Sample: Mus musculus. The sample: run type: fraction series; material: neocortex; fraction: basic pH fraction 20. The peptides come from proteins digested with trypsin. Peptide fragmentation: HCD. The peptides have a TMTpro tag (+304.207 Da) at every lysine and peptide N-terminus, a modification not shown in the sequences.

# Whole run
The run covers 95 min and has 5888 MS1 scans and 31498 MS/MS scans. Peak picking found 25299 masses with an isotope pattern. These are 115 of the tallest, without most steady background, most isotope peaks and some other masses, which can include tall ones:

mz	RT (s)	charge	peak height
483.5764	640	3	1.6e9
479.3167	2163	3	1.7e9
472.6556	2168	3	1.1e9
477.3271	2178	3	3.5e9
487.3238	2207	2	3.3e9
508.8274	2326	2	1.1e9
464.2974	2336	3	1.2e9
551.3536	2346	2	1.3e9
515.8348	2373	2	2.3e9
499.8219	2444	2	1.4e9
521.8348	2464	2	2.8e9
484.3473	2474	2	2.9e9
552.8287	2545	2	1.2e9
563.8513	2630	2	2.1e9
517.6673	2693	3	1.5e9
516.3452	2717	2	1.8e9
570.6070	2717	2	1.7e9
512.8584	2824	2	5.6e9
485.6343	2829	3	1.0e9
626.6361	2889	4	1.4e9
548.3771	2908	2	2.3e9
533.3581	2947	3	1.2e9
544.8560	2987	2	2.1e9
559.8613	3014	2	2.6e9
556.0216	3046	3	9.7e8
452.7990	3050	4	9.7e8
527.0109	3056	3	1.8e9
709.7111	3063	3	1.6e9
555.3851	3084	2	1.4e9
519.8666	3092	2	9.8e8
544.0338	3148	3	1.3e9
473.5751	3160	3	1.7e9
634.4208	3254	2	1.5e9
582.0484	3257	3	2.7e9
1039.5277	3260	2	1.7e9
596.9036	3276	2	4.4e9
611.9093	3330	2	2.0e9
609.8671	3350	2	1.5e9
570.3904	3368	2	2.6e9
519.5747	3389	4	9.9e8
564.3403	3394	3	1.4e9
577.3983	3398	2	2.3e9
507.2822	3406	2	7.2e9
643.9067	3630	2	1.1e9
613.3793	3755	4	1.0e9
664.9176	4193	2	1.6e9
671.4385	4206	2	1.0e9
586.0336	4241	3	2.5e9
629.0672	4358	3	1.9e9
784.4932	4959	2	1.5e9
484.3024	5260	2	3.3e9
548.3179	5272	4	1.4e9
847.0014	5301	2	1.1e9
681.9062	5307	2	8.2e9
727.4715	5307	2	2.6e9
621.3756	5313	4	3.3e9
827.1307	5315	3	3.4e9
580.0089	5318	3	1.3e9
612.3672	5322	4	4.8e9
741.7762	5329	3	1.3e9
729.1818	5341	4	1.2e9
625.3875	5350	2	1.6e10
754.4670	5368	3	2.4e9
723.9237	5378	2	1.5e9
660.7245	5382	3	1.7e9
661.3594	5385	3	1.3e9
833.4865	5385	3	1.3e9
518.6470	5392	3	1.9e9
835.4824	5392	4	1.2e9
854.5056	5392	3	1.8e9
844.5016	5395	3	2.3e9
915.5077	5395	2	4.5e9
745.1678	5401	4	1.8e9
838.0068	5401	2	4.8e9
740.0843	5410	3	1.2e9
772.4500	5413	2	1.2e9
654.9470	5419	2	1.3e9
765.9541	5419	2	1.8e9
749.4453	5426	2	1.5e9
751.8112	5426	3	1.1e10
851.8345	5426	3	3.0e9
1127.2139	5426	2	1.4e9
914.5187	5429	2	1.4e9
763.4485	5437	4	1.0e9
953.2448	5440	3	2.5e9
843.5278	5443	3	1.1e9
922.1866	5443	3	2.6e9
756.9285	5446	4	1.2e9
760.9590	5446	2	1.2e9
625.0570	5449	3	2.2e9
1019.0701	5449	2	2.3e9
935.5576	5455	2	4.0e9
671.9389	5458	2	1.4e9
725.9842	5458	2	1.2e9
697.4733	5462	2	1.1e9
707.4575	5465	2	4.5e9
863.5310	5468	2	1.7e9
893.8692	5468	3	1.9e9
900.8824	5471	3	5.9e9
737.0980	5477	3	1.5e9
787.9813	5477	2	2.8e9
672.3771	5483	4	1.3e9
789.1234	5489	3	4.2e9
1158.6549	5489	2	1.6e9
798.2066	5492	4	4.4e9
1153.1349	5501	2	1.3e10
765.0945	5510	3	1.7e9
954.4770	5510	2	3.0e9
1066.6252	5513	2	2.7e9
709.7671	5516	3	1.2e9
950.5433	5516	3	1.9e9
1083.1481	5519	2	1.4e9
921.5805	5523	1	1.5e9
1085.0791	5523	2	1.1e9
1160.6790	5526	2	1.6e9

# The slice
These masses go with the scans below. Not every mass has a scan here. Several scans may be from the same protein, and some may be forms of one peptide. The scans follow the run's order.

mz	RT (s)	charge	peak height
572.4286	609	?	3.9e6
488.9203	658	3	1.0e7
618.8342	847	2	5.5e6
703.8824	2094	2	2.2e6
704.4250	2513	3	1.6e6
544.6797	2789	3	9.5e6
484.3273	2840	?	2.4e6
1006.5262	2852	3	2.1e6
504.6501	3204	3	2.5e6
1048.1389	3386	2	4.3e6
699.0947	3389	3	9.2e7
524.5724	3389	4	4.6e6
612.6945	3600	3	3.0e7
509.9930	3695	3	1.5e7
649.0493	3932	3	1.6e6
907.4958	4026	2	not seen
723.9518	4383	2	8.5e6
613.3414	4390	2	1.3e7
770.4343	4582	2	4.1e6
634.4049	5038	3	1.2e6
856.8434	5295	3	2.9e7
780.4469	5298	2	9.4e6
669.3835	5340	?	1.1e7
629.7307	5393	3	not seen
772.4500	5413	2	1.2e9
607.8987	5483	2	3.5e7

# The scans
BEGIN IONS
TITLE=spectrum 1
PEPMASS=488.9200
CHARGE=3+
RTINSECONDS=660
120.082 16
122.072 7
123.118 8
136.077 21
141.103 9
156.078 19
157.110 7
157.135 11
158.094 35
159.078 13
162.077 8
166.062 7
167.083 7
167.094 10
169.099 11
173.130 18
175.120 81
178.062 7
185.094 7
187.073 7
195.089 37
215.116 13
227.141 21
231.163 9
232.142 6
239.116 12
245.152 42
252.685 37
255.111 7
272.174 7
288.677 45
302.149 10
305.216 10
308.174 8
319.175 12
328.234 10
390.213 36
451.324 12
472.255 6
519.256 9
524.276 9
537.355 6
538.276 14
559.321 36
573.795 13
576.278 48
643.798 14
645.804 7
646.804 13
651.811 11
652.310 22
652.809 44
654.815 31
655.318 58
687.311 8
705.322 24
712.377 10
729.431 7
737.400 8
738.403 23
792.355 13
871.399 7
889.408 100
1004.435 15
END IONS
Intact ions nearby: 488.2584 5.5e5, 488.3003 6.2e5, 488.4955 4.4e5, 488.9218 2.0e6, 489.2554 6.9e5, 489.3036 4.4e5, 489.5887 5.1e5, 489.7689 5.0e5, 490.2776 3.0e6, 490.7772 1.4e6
What each peak is: y1 +R at 175.120; y2 +G at 232.142; y3 +S at 319.175; y4 +A at 390.213; y5 +E at 519.256; y6 +G at 576.278; y7 +E at 705.322; y8 +S at 792.355; y9 +P at 889.408; y10 +D at 1004.435; b1^2 +R at 231.163; b2^2 +D at 288.677; b7^2 at 538.276; b8^2 +A at 573.795; y1-H2O at 157.110; y1-NH3 at 158.094; y2-NH3 at 215.116; y3-NH3 at 302.149; y7-H2O at 687.311; y9-H2O at 871.399; b2-NH3 at 559.321; internal AS at 159.078; internal PS-H2O at 167.083; internal PS at 185.094; internal EG at 187.073; tag ion at 305.216
Peptide matches:
1) RDPSEGEASGR (prob. 99%)

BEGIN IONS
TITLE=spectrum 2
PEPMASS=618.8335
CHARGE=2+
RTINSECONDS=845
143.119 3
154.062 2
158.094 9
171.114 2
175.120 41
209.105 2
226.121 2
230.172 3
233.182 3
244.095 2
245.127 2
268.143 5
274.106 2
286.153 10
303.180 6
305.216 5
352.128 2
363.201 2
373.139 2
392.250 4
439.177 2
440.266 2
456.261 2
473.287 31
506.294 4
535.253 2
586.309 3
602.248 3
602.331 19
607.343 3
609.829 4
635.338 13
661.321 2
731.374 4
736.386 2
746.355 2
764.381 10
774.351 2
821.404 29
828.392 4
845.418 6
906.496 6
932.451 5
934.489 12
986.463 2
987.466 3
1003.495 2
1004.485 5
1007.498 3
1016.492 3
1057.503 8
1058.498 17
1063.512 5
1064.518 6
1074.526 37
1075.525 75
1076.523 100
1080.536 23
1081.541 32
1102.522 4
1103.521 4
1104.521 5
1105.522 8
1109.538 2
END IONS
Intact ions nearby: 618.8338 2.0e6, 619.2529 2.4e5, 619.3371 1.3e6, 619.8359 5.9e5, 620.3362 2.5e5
What each peak is: y1 +R at 175.120; y2 +Q at 303.180; y4 +GI at 473.287; y5 +E at 602.331; y6 +E at 731.374; y7 +N at 845.418; b1 +S at 392.250; b2 +N at 506.294; b3 +E at 635.338; b4 +E at 764.381; b5 +G at 821.404; b6 +I at 934.489; y1-NH3 at 158.094; y2-NH3 at 286.153; y4-NH3 at 456.261; y7-NH3 at 828.392; a3 at 607.343; a4 at 736.386; a6 at 906.496; precursor-H2O^2 at 609.829; internal NEE at 373.139; tag ion at 305.216
Peptide matches:
1) SNEEGIQR (prob. 99%)

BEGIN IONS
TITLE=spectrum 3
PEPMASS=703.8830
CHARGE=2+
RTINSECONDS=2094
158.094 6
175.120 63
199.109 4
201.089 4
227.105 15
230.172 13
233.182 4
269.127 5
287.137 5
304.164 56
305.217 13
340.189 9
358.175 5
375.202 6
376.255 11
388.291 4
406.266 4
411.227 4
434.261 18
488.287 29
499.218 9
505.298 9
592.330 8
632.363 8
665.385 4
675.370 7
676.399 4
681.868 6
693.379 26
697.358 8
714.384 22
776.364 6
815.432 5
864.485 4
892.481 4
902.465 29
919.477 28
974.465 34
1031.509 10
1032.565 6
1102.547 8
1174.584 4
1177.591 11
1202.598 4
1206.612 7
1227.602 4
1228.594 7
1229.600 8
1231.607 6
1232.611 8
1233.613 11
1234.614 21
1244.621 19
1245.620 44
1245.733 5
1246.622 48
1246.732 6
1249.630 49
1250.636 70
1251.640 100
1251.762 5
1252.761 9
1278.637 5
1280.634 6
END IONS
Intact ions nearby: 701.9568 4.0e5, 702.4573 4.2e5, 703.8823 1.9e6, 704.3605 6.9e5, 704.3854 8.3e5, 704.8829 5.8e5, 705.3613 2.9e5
What each peak is: y1 +R at 175.120; y2 +E at 304.164; y3 +A at 375.202; y4 +I at 488.287; y6 +PE at 714.384; y7 +T at 815.432; y8 +S at 902.465; y9 +E at 1031.509; b1 +A at 376.255; b2 +E at 505.298; b3 +S at 592.330; b4 +T at 693.379; b6 +PE at 919.477; b7 +I at 1032.565; y1-NH3 at 158.094; y2-NH3 at 287.137; y3-NH3 at 358.175; y6-NH3 at 697.358; b4-H2O at 675.370; a4 at 665.385; internal PEI at 340.189; internal PEIA at 411.227; tag ion at 305.217
Peptide matches:
1) AESTPEIAER (prob. 99%)

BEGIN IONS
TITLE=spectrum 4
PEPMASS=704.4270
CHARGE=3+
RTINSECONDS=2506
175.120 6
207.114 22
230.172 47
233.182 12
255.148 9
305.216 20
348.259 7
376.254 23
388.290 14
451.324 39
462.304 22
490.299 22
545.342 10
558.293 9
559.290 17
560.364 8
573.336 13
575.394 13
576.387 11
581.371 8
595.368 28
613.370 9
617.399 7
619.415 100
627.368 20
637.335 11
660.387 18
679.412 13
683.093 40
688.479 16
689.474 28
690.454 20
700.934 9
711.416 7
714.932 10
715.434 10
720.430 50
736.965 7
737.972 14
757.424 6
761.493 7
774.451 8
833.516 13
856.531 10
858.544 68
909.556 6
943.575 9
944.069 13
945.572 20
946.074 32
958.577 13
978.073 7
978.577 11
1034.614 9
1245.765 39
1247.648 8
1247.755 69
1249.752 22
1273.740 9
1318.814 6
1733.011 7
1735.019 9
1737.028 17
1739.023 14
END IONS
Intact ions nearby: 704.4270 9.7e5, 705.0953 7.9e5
What each peak is: y1 +K at 451.324; y3 +PA at 619.415; y4 +A at 690.454; y5 +A at 761.493; y6 +P at 858.544; y9^2 +PSK at 737.972; b1 +A at 376.254; b2 +N at 490.299; b3 +M(ox) at 637.335; b6^2 +PSK at 627.368; b8^2 +PA at 711.416; b3-CH4SO at 573.336; b5-CH4SO at 757.424; a1 at 348.259; a2 at 462.304; precursor-CH4SO^3 at 683.093; internal PSK at 617.399; internal PSKPAA at 856.531; tag ion at 305.216
Peptide matches:
1) ANM(ox)PSKPAAPAK (prob. 99%)

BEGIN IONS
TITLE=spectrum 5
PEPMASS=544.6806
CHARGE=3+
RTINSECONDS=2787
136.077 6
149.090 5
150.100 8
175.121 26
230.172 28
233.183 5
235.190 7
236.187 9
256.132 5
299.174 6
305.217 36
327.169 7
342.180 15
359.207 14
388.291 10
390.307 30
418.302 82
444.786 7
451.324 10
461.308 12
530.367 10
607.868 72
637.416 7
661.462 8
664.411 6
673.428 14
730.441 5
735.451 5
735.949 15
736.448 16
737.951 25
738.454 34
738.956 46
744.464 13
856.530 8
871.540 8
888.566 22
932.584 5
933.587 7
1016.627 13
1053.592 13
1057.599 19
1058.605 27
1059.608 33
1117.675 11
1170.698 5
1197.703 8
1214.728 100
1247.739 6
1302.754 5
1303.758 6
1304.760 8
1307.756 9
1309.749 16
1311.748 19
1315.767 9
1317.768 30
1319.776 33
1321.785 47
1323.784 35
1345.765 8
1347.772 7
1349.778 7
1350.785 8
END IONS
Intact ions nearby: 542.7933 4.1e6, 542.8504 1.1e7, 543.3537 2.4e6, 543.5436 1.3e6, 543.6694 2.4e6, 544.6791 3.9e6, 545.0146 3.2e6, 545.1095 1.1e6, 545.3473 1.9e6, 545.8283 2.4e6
What each peak is: y1 +R at 175.121; y3 +PS at 359.207; y5 +PK at 888.566; y5^2 at 444.786; y7 +GA at 1016.627; y8 +T at 1117.675; y9 +P at 1214.728; y9^2 at 607.868; b1 +L at 418.302; b4 +PTG at 673.428; b5 +A at 744.464; b7^2 +PK at 637.416; y3-NH3 at 342.180; y5-NH3 at 871.540; y9-NH3 at 1197.703; a1 at 390.307; internal PTG at 256.132; internal PTGA at 327.169; internal PTGAPK at 856.530; tag ion at 305.217
Peptide matches:
1) LPTGAPKPSR (prob. 99%)

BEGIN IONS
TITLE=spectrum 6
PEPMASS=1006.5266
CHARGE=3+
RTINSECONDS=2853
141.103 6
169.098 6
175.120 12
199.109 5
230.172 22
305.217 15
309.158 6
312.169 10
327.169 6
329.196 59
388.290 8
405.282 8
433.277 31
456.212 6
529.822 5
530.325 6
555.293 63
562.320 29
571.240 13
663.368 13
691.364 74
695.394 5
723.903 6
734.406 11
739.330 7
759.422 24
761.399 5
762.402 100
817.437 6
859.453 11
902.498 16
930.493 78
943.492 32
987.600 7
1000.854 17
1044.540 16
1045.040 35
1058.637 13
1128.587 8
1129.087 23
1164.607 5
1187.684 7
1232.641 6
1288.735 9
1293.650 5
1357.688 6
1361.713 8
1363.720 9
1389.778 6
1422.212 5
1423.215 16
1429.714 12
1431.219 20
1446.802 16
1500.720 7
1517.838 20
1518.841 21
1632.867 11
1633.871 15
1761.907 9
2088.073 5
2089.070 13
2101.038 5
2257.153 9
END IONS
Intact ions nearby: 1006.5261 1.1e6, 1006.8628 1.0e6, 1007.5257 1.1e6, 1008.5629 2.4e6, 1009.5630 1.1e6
What each peak is: y1 +R at 175.120; y3 +PG at 329.196; y5 +PE at 555.293; y6 +K at 987.600; y7 +A at 1058.637; y7^2 at 529.822; y8 +E at 1187.684; y9 +T at 1288.735; y10 +T at 1389.778; y10^2 at 695.394; y11 +G at 1446.802; y11^2 at 723.903; y12 +A at 1517.838; y12^2 at 759.422; y13 +D at 1632.867; y14 +E at 1761.907; y17 +PTQ at 2088.073; y17^2 at 1044.540; b1 +Q at 433.277; b2 +E at 562.320; b3 +E at 691.364; b4 +A at 762.402; b5 +P at 859.453; b6 +A at 930.493; b8 +PT at 1128.587; b11 +QED at 1500.720; b22^2 at 1422.212; y3-NH3 at 312.169; a1 at 405.282; a3 at 663.368; a4 at 734.406; a6 at 902.498; precursor-NH3^3 at 1000.854; internal AP-CO at 141.103; internal AP at 169.098; internal PT at 199.109; internal PTQ-H2O at 309.158; internal PTQ at 327.169; internal PTQE at 456.212; internal PTQED at 571.240; tag ion at 305.217; y7^2 M+1 at 530.325; y17^2 M+1 at 1045.040; y12 M+1 at 1518.841; y13 M+1 at 1633.871
Peptide matches:
1) QEEAPAPTQEDAGTTEAKPEPGR (prob. 99%)

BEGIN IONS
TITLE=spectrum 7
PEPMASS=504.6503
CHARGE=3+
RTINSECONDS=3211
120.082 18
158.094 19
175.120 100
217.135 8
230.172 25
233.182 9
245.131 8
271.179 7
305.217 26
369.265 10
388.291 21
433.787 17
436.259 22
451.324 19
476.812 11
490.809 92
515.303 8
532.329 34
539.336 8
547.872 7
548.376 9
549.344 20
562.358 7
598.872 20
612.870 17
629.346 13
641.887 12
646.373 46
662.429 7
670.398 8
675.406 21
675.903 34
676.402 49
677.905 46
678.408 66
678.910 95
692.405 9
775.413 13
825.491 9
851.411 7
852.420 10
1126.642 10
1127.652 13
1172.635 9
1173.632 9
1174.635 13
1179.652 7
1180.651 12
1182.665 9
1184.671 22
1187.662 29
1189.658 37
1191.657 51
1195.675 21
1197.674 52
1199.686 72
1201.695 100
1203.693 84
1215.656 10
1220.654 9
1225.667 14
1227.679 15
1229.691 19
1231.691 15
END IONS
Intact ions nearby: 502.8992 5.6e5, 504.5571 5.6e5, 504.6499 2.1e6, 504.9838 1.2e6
What each peak is: y1 +R at 175.120; y4 +PFL at 532.329; y5 +N at 646.373; y6 +E at 775.413; b1^2 +K at 369.265; b2^2 +E at 433.787; b3^2 +N at 490.809; b4^2 +P at 539.336; b5^2 +F at 612.870; y1-NH3 at 158.094; y2-NH3 at 271.179; y4-NH3 at 515.303; y5-NH3 at 629.346; Imm-F at 120.082; tag ion at 305.217
Peptide matches:
1) KENPFLR (prob. 99%)

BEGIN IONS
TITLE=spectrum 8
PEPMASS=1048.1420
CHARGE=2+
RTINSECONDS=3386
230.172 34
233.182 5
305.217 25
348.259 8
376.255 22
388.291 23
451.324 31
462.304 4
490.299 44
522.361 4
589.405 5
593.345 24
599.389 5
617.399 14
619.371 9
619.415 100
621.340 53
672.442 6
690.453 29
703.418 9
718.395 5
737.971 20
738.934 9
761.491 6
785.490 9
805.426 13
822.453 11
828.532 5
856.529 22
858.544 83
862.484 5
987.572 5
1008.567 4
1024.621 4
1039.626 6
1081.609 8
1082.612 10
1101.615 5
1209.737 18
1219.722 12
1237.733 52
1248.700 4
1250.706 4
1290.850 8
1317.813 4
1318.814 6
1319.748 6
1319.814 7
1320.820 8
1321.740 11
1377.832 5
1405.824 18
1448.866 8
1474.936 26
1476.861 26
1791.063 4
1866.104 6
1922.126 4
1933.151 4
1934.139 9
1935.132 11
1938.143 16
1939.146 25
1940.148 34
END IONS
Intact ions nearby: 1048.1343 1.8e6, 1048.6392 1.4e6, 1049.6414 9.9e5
Relative to scan 4, the neutral mass is about 15.99 Da lighter. Recurring here: that scan's b1, b2, y1, y3, y4, y5, y6 and y9^2. Shifted by that mass, divided by the ion's charge: that scan's b3 to 621.340, b6^2 to 619.371, b8^2 to 703.418.
What each peak is: y1 +K at 451.324; y2 +A at 522.361; y3 +P at 619.415; y4 +A at 690.453; y5 +A at 761.491; y6 +P at 858.544; y7 +K at 1290.850; y9 +PS at 1474.936; y9^2 at 737.971; b1 +A at 376.255; b2 +N at 490.299; b3 +M at 621.340; b4 +P at 718.395; b5 +S at 805.426; b6 +K at 1237.733; b6^2 at 619.371; b8 +PA at 1405.824; b8^2 at 703.418; b9 +A at 1476.861; b9^2 at 738.934; y4-H2O at 672.442; b6-H2O at 1219.722; a1 at 348.259; a2 at 462.304; a3 at 593.345; a6 at 1209.737; a8 at 1377.832; a9 at 1448.866; precursor-NH3^2 at 1039.626; internal PSK-H2O at 599.389; internal PSK at 617.399; internal PSKPA at 785.490; internal PSKPAA at 856.529; tag ion at 305.217
Peptide matches:
1) ANMPSKPAAPAK (prob. 99%)

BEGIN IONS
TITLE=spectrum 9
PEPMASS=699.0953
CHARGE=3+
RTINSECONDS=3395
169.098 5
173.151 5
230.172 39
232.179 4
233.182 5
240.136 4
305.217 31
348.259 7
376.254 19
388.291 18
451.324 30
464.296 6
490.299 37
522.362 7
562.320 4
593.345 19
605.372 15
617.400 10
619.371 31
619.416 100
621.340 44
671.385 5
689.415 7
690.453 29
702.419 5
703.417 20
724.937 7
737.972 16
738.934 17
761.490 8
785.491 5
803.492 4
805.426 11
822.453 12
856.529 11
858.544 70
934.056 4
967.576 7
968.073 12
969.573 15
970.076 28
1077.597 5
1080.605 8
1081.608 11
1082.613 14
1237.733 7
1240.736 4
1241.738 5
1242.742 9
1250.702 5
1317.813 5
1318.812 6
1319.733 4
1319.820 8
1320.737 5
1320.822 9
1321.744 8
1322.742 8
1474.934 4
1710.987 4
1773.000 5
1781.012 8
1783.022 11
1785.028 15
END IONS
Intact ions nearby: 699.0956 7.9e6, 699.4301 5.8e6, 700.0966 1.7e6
The same neutral mass as scan 8, at another charge and at about the same time. Shared peaks include scan 8's y1, y2, y3, y4, y5, y6, y9 and y9^2.
What each peak is: y1 +K at 451.324; y2 +A at 522.362; y3 +P at 619.416; y4 +A at 690.453; y5 +A at 761.490; y6 +P at 858.544; y9 +PSK at 1474.934; y9^2 at 737.972; y10^2 +M at 803.492; b1 +A at 376.254; b2 +N at 490.299; b3 +M at 621.340; b5 +PS at 805.426; b6 +K at 1237.733; b6^2 at 619.371; b8^2 +PA at 703.417; b9^2 +A at 738.934; a1 at 348.259; a3 at 593.345; internal PA at 169.098; internal PAA at 240.136; internal PSK at 617.400; internal PSKPA at 785.491; internal PSKPAA at 856.529; tag ion at 305.217
Peptide matches:
1) ANMPSKPAAPAK (prob. 99%)

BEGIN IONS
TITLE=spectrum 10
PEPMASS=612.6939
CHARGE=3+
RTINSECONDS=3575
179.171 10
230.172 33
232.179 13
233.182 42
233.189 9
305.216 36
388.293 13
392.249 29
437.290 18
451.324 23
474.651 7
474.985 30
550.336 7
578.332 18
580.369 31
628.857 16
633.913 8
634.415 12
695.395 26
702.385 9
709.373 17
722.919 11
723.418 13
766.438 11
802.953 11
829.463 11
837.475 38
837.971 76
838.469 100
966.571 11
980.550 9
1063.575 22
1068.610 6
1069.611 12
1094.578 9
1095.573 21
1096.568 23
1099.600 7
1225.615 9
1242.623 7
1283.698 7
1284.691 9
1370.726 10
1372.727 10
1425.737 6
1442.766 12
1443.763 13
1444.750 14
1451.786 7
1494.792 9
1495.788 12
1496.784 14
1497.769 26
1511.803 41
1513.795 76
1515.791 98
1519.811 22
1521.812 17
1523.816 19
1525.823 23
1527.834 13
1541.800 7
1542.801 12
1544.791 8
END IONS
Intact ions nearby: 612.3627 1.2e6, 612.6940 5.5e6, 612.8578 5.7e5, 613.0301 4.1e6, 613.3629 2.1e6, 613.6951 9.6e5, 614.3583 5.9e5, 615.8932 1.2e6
What each peak is: y1 +K at 451.324; y2 +E at 580.369; y3 +D at 695.395; y6^2 +WMK at 722.919; b1 +S at 392.249; b2 +W at 578.332; b3 +M at 709.373; b5^2 +KD at 628.857; a2 at 550.336; tag ion at 305.216; y6^2 M+1 at 723.418
Peptide matches:
1) SWMKDEK (prob. 90%)

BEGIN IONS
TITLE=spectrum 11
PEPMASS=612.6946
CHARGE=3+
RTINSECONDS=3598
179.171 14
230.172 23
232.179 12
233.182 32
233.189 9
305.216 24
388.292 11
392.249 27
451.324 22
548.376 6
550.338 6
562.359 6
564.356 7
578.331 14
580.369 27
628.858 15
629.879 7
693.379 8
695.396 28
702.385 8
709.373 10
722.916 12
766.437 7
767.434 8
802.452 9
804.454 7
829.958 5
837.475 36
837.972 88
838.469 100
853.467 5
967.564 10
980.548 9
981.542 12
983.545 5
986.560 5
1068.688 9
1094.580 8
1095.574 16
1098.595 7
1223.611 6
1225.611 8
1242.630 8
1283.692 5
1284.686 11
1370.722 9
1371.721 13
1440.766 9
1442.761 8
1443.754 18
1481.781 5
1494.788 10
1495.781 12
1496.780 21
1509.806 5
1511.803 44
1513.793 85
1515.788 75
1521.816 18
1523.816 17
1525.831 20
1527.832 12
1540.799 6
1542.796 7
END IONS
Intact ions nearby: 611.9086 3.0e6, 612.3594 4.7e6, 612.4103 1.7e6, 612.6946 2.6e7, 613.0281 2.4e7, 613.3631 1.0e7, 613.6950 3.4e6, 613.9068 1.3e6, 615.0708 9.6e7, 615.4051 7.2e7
The same precursor as scan 10 and at about the same time. Shared peaks include that scan's b1, b2, b3, b5^2, y1, y2, y3 and y6^2.
What each peak is: y1 +K at 451.324; y2 +E at 580.369; y3 +D at 695.396; y4^2 +K at 564.356; y5^2 +M at 629.879; y6^2 +W at 722.916; b1 +S at 392.249; b2 +W at 578.331; b3 +M at 709.373; b5^2 +KD at 628.858; b6^2 +E at 693.379; y2-H2O at 562.359; a2 at 550.338; tag ion at 305.216
Peptide matches:
1) SWMKDEK (prob. 99%)

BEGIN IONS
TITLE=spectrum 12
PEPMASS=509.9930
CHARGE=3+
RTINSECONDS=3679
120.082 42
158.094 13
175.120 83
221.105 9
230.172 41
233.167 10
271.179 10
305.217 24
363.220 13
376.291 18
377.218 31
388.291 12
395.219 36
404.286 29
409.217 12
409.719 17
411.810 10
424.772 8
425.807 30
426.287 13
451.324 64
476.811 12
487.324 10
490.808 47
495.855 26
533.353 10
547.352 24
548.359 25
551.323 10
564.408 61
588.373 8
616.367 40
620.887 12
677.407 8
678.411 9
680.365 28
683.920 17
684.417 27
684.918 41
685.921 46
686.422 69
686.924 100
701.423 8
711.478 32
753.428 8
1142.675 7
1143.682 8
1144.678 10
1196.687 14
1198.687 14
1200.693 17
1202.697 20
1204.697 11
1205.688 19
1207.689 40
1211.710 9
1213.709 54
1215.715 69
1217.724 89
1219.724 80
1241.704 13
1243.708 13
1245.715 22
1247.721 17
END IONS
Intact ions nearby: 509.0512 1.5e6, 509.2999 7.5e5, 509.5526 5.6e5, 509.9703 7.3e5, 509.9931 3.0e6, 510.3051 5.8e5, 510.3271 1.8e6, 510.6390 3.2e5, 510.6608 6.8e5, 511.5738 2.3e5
What each peak is: y1 +R at 175.120; y4 +IFL at 548.359; y5 +E at 677.407; b2^2 +NK at 426.287; b3^2 +E at 490.808; b4^2 +I at 547.352; b5^2 +F at 620.887; y1-NH3 at 158.094; y2-NH3 at 271.179; Imm-F at 120.082; tag ion at 305.217
Peptide matches:
1) NKEIFLR (prob. 95%)

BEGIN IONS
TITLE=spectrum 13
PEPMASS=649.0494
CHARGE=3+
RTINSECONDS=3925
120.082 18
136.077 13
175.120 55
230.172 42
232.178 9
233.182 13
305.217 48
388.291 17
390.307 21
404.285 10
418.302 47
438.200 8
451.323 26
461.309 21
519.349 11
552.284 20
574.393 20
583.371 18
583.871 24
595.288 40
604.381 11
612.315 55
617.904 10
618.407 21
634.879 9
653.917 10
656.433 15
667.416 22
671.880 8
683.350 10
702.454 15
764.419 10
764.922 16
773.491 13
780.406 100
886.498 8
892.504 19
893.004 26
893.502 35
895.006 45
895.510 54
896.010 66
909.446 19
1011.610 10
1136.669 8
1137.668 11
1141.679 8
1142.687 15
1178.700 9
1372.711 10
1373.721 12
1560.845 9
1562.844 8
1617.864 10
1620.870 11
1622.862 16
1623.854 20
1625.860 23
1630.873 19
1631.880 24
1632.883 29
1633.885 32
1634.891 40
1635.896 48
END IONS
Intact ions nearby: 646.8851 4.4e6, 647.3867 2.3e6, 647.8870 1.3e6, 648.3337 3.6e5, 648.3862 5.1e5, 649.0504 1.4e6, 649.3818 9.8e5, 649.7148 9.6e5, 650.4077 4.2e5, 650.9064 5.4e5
What each peak is: y1 +R at 175.120; y5 at 612.315; y6 +A at 683.350; y7 +P at 780.406; y8 +E at 909.446; y10^2 +WK at 764.419; b1 +I at 418.302; b2 +W at 604.381; b4^2 +KE at 583.371; b6^2 +PA at 667.416; y5-NH3 at 595.288; a1 at 390.307; internal PPNE at 438.200; tag ion at 305.217; b4^2 M+1 at 583.871; y10^2 M+1 at 764.922
Peptide matches:
1) IWKEPAPPNER (prob. 99%)

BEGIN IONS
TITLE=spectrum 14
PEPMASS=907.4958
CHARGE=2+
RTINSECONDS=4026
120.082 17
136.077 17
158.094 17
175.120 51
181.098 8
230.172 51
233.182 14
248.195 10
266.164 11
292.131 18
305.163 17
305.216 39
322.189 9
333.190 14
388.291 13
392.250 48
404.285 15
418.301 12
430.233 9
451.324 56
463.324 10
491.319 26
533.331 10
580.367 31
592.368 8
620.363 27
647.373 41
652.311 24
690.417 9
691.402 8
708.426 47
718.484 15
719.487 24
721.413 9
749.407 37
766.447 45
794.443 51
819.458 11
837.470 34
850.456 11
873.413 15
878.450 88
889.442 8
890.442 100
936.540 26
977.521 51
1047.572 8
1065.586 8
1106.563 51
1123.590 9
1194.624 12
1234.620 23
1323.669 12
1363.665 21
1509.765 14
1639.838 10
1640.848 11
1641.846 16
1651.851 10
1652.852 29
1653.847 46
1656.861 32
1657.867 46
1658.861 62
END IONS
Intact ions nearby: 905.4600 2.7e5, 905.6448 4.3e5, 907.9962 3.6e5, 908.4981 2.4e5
What each peak is: y1 +K at 451.324; y2 +E at 580.367; y3 +Q at 708.426; y4 +E at 837.470; y5 +V at 936.540; y6 +E at 1065.586; y7 +E at 1194.624; y8 +E at 1323.669; b1 +S at 392.250; b2 +V at 491.319; b3 +E at 620.363; b4 +E at 749.407; b5 +E at 878.450; b6 +V at 977.521; b7 +E at 1106.563; b8 +Q at 1234.620; b9 +E at 1363.665; y3-H2O at 690.417; y3-NH3 at 691.402; y4-H2O at 819.458; y6-H2O at 1047.572; a2 at 463.324; a3 at 592.368; a4 at 721.413; a5 at 850.456; tag ion at 305.216
Peptide matches:
1) SVEEEVEQEK (prob. 99%)

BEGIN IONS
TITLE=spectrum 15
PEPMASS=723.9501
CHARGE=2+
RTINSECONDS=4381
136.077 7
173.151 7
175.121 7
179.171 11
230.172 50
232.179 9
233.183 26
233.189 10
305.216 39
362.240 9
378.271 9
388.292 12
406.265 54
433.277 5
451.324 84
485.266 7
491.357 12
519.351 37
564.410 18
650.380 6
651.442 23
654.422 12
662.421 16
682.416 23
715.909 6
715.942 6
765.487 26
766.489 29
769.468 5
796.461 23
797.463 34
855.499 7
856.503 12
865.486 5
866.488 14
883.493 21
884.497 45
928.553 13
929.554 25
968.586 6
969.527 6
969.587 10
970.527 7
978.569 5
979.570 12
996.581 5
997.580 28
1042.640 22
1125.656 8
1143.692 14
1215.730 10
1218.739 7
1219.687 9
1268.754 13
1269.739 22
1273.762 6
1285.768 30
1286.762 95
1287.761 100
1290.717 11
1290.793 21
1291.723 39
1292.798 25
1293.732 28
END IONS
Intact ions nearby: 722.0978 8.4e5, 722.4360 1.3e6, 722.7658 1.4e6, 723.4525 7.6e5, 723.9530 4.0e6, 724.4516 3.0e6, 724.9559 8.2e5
What each peak is: y1 +K at 451.324; y2 +I at 564.410; y3 +S at 651.442; y4 +N at 765.487; y5 +Y at 928.553; b1 +T at 406.265; b2 +L at 519.351; b3 +Y at 682.416; b4 +N at 796.461; b5 +S at 883.493; b6 +I at 996.581; b5-H2O at 865.486; b6-H2O at 978.569; a1 at 378.271; a2 at 491.357; a3 at 654.422; a5 at 855.499; a6 at 968.586; Imm-Y at 136.077; tag ion at 305.216
Peptide matches:
1) TLYNSIK (prob. 99%)

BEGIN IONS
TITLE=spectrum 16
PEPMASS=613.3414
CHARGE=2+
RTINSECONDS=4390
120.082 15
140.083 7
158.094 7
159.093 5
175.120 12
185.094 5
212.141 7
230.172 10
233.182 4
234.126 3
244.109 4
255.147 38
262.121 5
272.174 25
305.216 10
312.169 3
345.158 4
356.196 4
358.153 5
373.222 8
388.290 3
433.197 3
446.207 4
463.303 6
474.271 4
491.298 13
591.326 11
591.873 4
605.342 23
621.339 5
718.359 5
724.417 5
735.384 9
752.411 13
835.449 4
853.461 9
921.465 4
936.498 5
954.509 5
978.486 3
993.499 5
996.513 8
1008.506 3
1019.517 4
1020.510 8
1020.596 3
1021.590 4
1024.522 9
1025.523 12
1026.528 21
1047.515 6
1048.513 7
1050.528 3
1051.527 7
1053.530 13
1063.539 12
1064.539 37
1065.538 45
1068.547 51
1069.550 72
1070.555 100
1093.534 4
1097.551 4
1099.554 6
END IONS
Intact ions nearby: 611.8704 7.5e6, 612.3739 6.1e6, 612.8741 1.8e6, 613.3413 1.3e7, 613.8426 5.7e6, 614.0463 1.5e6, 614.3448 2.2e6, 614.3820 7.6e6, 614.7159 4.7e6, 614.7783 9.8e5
What each peak is: y1 +R at 175.120; y2 +P at 272.174; y3 +T at 373.222; y4 +T at 474.271; y5 +F at 621.339; y6 +N at 735.384; b1 +W at 491.298; b2 +N at 605.342; b3 +F at 752.411; b4 +T at 853.461; b5 +T at 954.509; y1-NH3 at 158.094; y2-NH3 at 255.147; y3-NH3 at 356.196; y6-NH3 at 718.359; b4-H2O at 835.449; b5-H2O at 936.498; a1 at 463.303; a3 at 724.417; Imm-F at 120.082; Imm-W at 159.093; tag ion at 305.216
Peptide matches:
1) WNFTTPR (prob. 99%)

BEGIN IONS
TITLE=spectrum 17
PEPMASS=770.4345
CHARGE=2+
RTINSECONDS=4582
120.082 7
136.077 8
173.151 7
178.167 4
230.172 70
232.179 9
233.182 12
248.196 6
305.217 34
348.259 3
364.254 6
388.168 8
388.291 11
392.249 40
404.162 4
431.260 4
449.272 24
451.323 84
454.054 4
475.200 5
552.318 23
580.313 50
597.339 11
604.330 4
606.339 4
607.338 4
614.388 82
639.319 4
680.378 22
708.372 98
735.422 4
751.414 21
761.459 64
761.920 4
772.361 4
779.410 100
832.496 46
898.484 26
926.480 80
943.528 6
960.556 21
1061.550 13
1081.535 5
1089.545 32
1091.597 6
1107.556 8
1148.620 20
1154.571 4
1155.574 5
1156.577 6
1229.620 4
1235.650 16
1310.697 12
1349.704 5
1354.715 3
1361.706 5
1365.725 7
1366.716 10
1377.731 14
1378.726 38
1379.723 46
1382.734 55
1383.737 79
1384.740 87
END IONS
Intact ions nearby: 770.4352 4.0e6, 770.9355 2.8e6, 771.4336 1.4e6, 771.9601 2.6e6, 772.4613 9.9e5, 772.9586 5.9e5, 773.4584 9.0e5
What each peak is: y1 +K at 451.323; y2 +Y at 614.388; y3 +F at 761.459; y4 +A at 832.496; y5 +Q at 960.556; y6 +M at 1091.597; y7 +G at 1148.620; b1 +S at 392.249; b2 +G at 449.272; b3 +M at 580.313; b4 +Q at 708.372; b5 +A at 779.410; b6 +F at 926.480; b7 +Y at 1089.545; y5-NH3 at 943.528; b2-H2O at 431.260; a1 at 364.254; a3 at 552.318; a4 at 680.378; a5 at 751.414; a6 at 898.484; a7 at 1061.550; precursor-NH3^2 at 761.920; internal GMQA at 388.168; Imm-F at 120.082; Imm-Y at 136.077; tag ion at 305.217
Peptide matches:
1) SGMQAFYK (prob. 99%)

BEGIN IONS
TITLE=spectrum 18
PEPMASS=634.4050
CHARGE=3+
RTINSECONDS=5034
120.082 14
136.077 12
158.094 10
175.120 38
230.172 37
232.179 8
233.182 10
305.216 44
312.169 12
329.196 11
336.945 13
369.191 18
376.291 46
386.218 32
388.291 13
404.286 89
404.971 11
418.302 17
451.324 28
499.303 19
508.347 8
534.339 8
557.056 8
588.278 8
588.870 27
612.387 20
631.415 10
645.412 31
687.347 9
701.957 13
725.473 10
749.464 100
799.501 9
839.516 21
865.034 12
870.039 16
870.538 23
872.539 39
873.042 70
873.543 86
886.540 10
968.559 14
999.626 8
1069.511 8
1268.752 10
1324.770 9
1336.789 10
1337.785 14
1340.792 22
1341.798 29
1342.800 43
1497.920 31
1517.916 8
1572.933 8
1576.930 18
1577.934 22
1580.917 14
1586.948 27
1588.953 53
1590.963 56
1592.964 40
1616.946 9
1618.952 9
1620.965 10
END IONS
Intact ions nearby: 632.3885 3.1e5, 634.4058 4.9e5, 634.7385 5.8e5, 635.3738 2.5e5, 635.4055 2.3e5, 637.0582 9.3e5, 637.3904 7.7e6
What each peak is: y1 +R at 175.120; y3 +PG at 329.196; y4 +G at 386.218; y5 +L at 499.303; y6 +L at 612.387; y7 +I at 725.473; y8 +N at 839.516; y9 +E at 968.559; y11 +PK at 1497.920; y11^2 at 749.464; b1 +V at 404.286; b5^2 at 588.870; b6^2 +I at 645.412; b7^2 +L at 701.957; y1-NH3 at 158.094; y3-NH3 at 312.169; y4-NH3 at 369.191; a1 at 376.291; internal PKENI at 886.540; internal PKENIL at 999.626; tag ion at 305.216
Peptide matches:
1) VPKENILLGPGR (prob. 50%)
2) VPKENIILGPGR (prob. 50%)
The I/L forms fit the peaks equally well.

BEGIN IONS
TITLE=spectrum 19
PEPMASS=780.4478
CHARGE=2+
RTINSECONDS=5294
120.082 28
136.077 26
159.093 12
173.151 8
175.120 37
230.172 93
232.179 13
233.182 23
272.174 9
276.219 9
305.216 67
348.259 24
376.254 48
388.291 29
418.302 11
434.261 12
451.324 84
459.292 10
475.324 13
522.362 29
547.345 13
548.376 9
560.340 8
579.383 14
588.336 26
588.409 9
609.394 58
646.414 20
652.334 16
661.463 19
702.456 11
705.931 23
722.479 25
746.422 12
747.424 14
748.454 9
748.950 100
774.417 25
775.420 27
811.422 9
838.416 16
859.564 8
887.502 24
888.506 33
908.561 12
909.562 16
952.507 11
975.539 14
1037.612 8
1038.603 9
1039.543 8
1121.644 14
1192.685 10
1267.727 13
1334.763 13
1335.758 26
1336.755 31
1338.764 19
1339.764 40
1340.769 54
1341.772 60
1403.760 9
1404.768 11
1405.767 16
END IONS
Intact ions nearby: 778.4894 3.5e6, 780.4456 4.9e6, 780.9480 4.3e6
What each peak is: y1 +K at 451.324; y2 +A at 522.362; y3 +S at 609.394; y4 +I at 722.479; y5 +W at 908.561; y6 +E at 1037.612; b1 +A at 376.254; b3 +M(ox)E at 652.334; b4 +W at 838.416; b2-CH4SO at 459.292; b3-CH4SO at 588.336; b4-CH4SO at 774.417; b5-CH4SO at 887.502; a1 at 348.259; Imm-W at 159.093; tag ion at 305.216
Peptide matches:
1) AM(ox)EWISAK (prob. 99%)

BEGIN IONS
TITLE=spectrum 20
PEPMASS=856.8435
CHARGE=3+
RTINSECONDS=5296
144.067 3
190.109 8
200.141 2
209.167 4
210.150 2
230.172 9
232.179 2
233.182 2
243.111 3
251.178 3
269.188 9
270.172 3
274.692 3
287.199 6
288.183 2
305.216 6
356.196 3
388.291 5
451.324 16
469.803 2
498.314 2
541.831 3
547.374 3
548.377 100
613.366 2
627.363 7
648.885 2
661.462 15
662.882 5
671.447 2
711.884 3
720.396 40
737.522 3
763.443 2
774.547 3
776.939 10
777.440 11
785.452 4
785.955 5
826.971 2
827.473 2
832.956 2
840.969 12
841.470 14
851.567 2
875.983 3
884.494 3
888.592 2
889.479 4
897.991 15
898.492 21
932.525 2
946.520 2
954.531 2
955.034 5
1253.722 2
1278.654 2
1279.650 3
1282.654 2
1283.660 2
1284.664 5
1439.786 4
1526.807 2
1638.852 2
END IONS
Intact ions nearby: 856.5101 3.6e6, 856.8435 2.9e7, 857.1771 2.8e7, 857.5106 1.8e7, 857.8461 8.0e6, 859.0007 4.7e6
What each peak is: y1 +K at 451.324; y2 +P at 548.377; y2^2 at 274.692; y3 +L at 661.462; y4 +L at 774.547; y5 +N at 888.592; b1 +K at 737.522; b2 +N at 851.567; b3^2 +S at 469.803; b4^2 +G at 498.314; b5^2 +S at 541.831; b7 +GN at 1253.722; b7^2 at 627.363; b8^2 +A at 662.882; b9 +D at 1439.786; b9^2 at 720.396; b10^2 +L at 776.939; b11^2 +Q at 840.969; b12^2 +N at 897.991; b13^2 +L at 954.531; b9-NH3^2 at 711.884; b12-NH3^2 at 889.479; internal QN at 243.111; internal LQN at 356.196; tag ion at 305.216; b10^2 M+1 at 777.440; b11^2 M+1 at 841.470; b12^2 M+1 at 898.492; b13^2 M+1 at 955.034
Peptide matches:
1) KNSGSGNADLQNLLPK (prob. 99%)

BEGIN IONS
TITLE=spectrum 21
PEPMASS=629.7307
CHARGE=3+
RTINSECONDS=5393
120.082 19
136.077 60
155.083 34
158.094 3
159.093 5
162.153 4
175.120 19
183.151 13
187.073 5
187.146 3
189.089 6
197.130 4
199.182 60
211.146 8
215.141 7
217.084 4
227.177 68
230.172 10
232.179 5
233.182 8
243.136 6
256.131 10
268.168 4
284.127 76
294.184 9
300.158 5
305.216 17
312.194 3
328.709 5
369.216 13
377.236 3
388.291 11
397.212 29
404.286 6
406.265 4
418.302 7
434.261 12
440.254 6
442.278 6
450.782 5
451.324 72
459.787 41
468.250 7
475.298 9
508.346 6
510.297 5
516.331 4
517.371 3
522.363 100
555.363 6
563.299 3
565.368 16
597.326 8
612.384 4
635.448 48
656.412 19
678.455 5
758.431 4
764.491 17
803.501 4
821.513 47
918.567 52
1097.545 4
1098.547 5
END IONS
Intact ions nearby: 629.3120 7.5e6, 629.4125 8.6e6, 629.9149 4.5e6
What each peak is: y1 +K at 451.324; y2 +G at 508.346; y3 +G at 565.368; y4 +L at 678.455; b1 +H at 442.278; b2 +L at 555.363; b3 +T at 656.412; b3^2 at 328.709; b4^2 +P at 377.236; b6-H2O^2 at 475.298; tag ion at 305.216
Peptide matches:
1) HLTPITLELGGK (prob. 90%)

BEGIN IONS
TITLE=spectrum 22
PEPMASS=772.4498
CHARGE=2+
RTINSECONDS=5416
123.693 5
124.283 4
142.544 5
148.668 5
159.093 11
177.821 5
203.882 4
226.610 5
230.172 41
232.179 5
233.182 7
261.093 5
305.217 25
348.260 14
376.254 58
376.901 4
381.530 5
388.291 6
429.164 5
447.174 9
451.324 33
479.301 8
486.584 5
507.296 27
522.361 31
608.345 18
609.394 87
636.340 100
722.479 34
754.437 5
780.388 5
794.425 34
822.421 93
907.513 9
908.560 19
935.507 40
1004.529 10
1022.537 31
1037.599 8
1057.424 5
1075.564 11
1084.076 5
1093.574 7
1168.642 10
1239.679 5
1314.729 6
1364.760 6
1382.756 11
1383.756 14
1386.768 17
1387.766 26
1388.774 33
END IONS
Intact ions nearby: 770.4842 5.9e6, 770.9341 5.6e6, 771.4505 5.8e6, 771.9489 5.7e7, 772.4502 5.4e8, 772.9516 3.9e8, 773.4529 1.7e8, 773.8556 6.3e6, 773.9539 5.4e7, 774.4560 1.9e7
Relative to scan 19, the neutral mass is about 16.00 Da lighter. Shared peaks include that scan's b1, y1, y2, y3, y4, y5 and y6. Moved by the same mass: that scan's b3 to 636.340, b4 to 822.421.
What each peak is: y1 +K at 451.324; y2 +A at 522.361; y3 +S at 609.394; y4 +I at 722.479; y5 +W at 908.560; y6 +E at 1037.599; y7 +M at 1168.642; b1 +A at 376.254; b2 +M at 507.296; b3 +E at 636.340; b4 +W at 822.421; b5 +I at 935.507; b6 +S at 1022.537; b7 +A at 1093.574; b6-H2O at 1004.529; b7-H2O at 1075.564; a1 at 348.260; a2 at 479.301; a3 at 608.345; a4 at 794.425; a5 at 907.513; internal ME at 261.093; internal MEW-H2O at 429.164; internal MEW at 447.174; Imm-W at 159.093; tag ion at 305.217
Peptide matches:
1) AMEWISAK (prob. 99%)

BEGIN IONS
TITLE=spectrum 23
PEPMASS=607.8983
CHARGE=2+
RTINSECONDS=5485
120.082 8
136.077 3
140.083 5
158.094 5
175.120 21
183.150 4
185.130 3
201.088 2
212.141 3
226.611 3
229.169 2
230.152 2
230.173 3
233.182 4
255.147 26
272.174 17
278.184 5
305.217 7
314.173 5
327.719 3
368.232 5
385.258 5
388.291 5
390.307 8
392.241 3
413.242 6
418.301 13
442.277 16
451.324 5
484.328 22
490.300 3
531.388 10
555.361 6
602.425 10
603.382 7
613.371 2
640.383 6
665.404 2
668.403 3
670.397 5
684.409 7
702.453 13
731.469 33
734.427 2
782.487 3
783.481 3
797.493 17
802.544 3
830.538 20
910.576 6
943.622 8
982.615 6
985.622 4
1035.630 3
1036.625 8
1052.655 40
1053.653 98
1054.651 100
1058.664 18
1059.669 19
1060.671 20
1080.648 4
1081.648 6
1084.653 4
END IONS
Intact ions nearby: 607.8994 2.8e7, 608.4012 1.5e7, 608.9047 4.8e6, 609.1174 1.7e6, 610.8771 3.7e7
What each peak is: y1 +R at 175.120; y2 +P at 272.174; y3 +L at 385.258; y4 +V at 484.328; y5 +E at 613.371; y6 +A at 684.409; y7 +L at 797.493; b1 +I at 418.301; b2 +L at 531.388; b3 +A at 602.425; b4 +E at 731.469; b5 +V at 830.538; b6 +L at 943.622; y1-NH3 at 158.094; y2-NH3 at 255.147; y3-NH3 at 368.232; a1 at 390.307; a5 at 802.544; internal LAE at 314.173; internal LAEV at 413.242; tag ion at 305.217
Peptide matches:
1) ILAEVLPR (prob. 99%)

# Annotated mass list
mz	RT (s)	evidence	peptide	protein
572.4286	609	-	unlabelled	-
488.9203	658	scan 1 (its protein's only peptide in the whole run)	RDPSEGEASGR	Mark1 (rests on one peptide)
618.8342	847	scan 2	SNEEGIQR	Grik2
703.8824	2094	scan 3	AESTPEIAER	Gps1
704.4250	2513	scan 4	ANM(ox)PSKPAAPAK	Ckap5
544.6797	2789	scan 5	LPTGAPKPSR	Ckap5
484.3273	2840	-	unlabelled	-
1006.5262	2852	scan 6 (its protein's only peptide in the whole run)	QEEAPAPTQEDAGTTEAKPEPGR	Wnk2 (rests on one peptide)
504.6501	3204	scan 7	KENPFLR	Ckap5
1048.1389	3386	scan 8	ANMPSKPAAPAK	Ckap5
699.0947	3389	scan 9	ANMPSKPAAPAK	Ckap5
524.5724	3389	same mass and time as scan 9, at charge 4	ANMPSKPAAPAK	Ckap5
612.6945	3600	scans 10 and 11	SWMKDEK	Aldh3b1
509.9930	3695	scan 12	NKEIFLR	Hsp90aa1 (or a close relative)
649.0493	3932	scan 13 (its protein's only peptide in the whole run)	IWKEPAPPNER	Man1b1 (rests on one peptide)
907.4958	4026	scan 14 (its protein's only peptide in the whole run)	SVEEEVEQEK	Ift74 (rests on one peptide)
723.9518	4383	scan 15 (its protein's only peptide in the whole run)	TLYNSIK	Psd2 (rests on one peptide)
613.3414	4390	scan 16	WNFTTPR	Ckap5
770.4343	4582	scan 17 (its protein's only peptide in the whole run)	SGMQAFYK	Heph (rests on one peptide)
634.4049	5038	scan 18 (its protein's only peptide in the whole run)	VPKENILLGPGR (I or L uncertain)	Acad10 (rests on one peptide)
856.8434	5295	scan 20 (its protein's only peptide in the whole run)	KNSGSGNADLQNLLPK	Trio (rests on one peptide)
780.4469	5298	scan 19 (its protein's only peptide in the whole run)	AM(ox)EWISAK	Pfkp (rests on one peptide)
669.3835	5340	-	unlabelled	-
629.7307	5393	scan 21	HLTPITLELGGK	Aldh3b1 (or a close relative)
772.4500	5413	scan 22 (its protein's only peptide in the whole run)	AMEWISAK	Pfkp (rests on one peptide)
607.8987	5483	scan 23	ILAEVLPR	Aldh3b1

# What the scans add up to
- Scans 4, 5, 7, 8, 9 and 16: 4 peptides of Cytoskeleton-associated protein 5 (Ckap5, A2AGT5). These scans cover residues 221-230, 989-995, 1078-1089 and 1183-1189 of its 2032 residues.
- Scans 10, 11, 21 and 23: 3 peptides of Aldehyde dehydrogenase family 3 member B1 (Aldh3b1, Q80VQ0). These scans cover residues 80-86, 149-156 and 203-214 of its 468 residues. 1 of the peptides could also come from a close relative.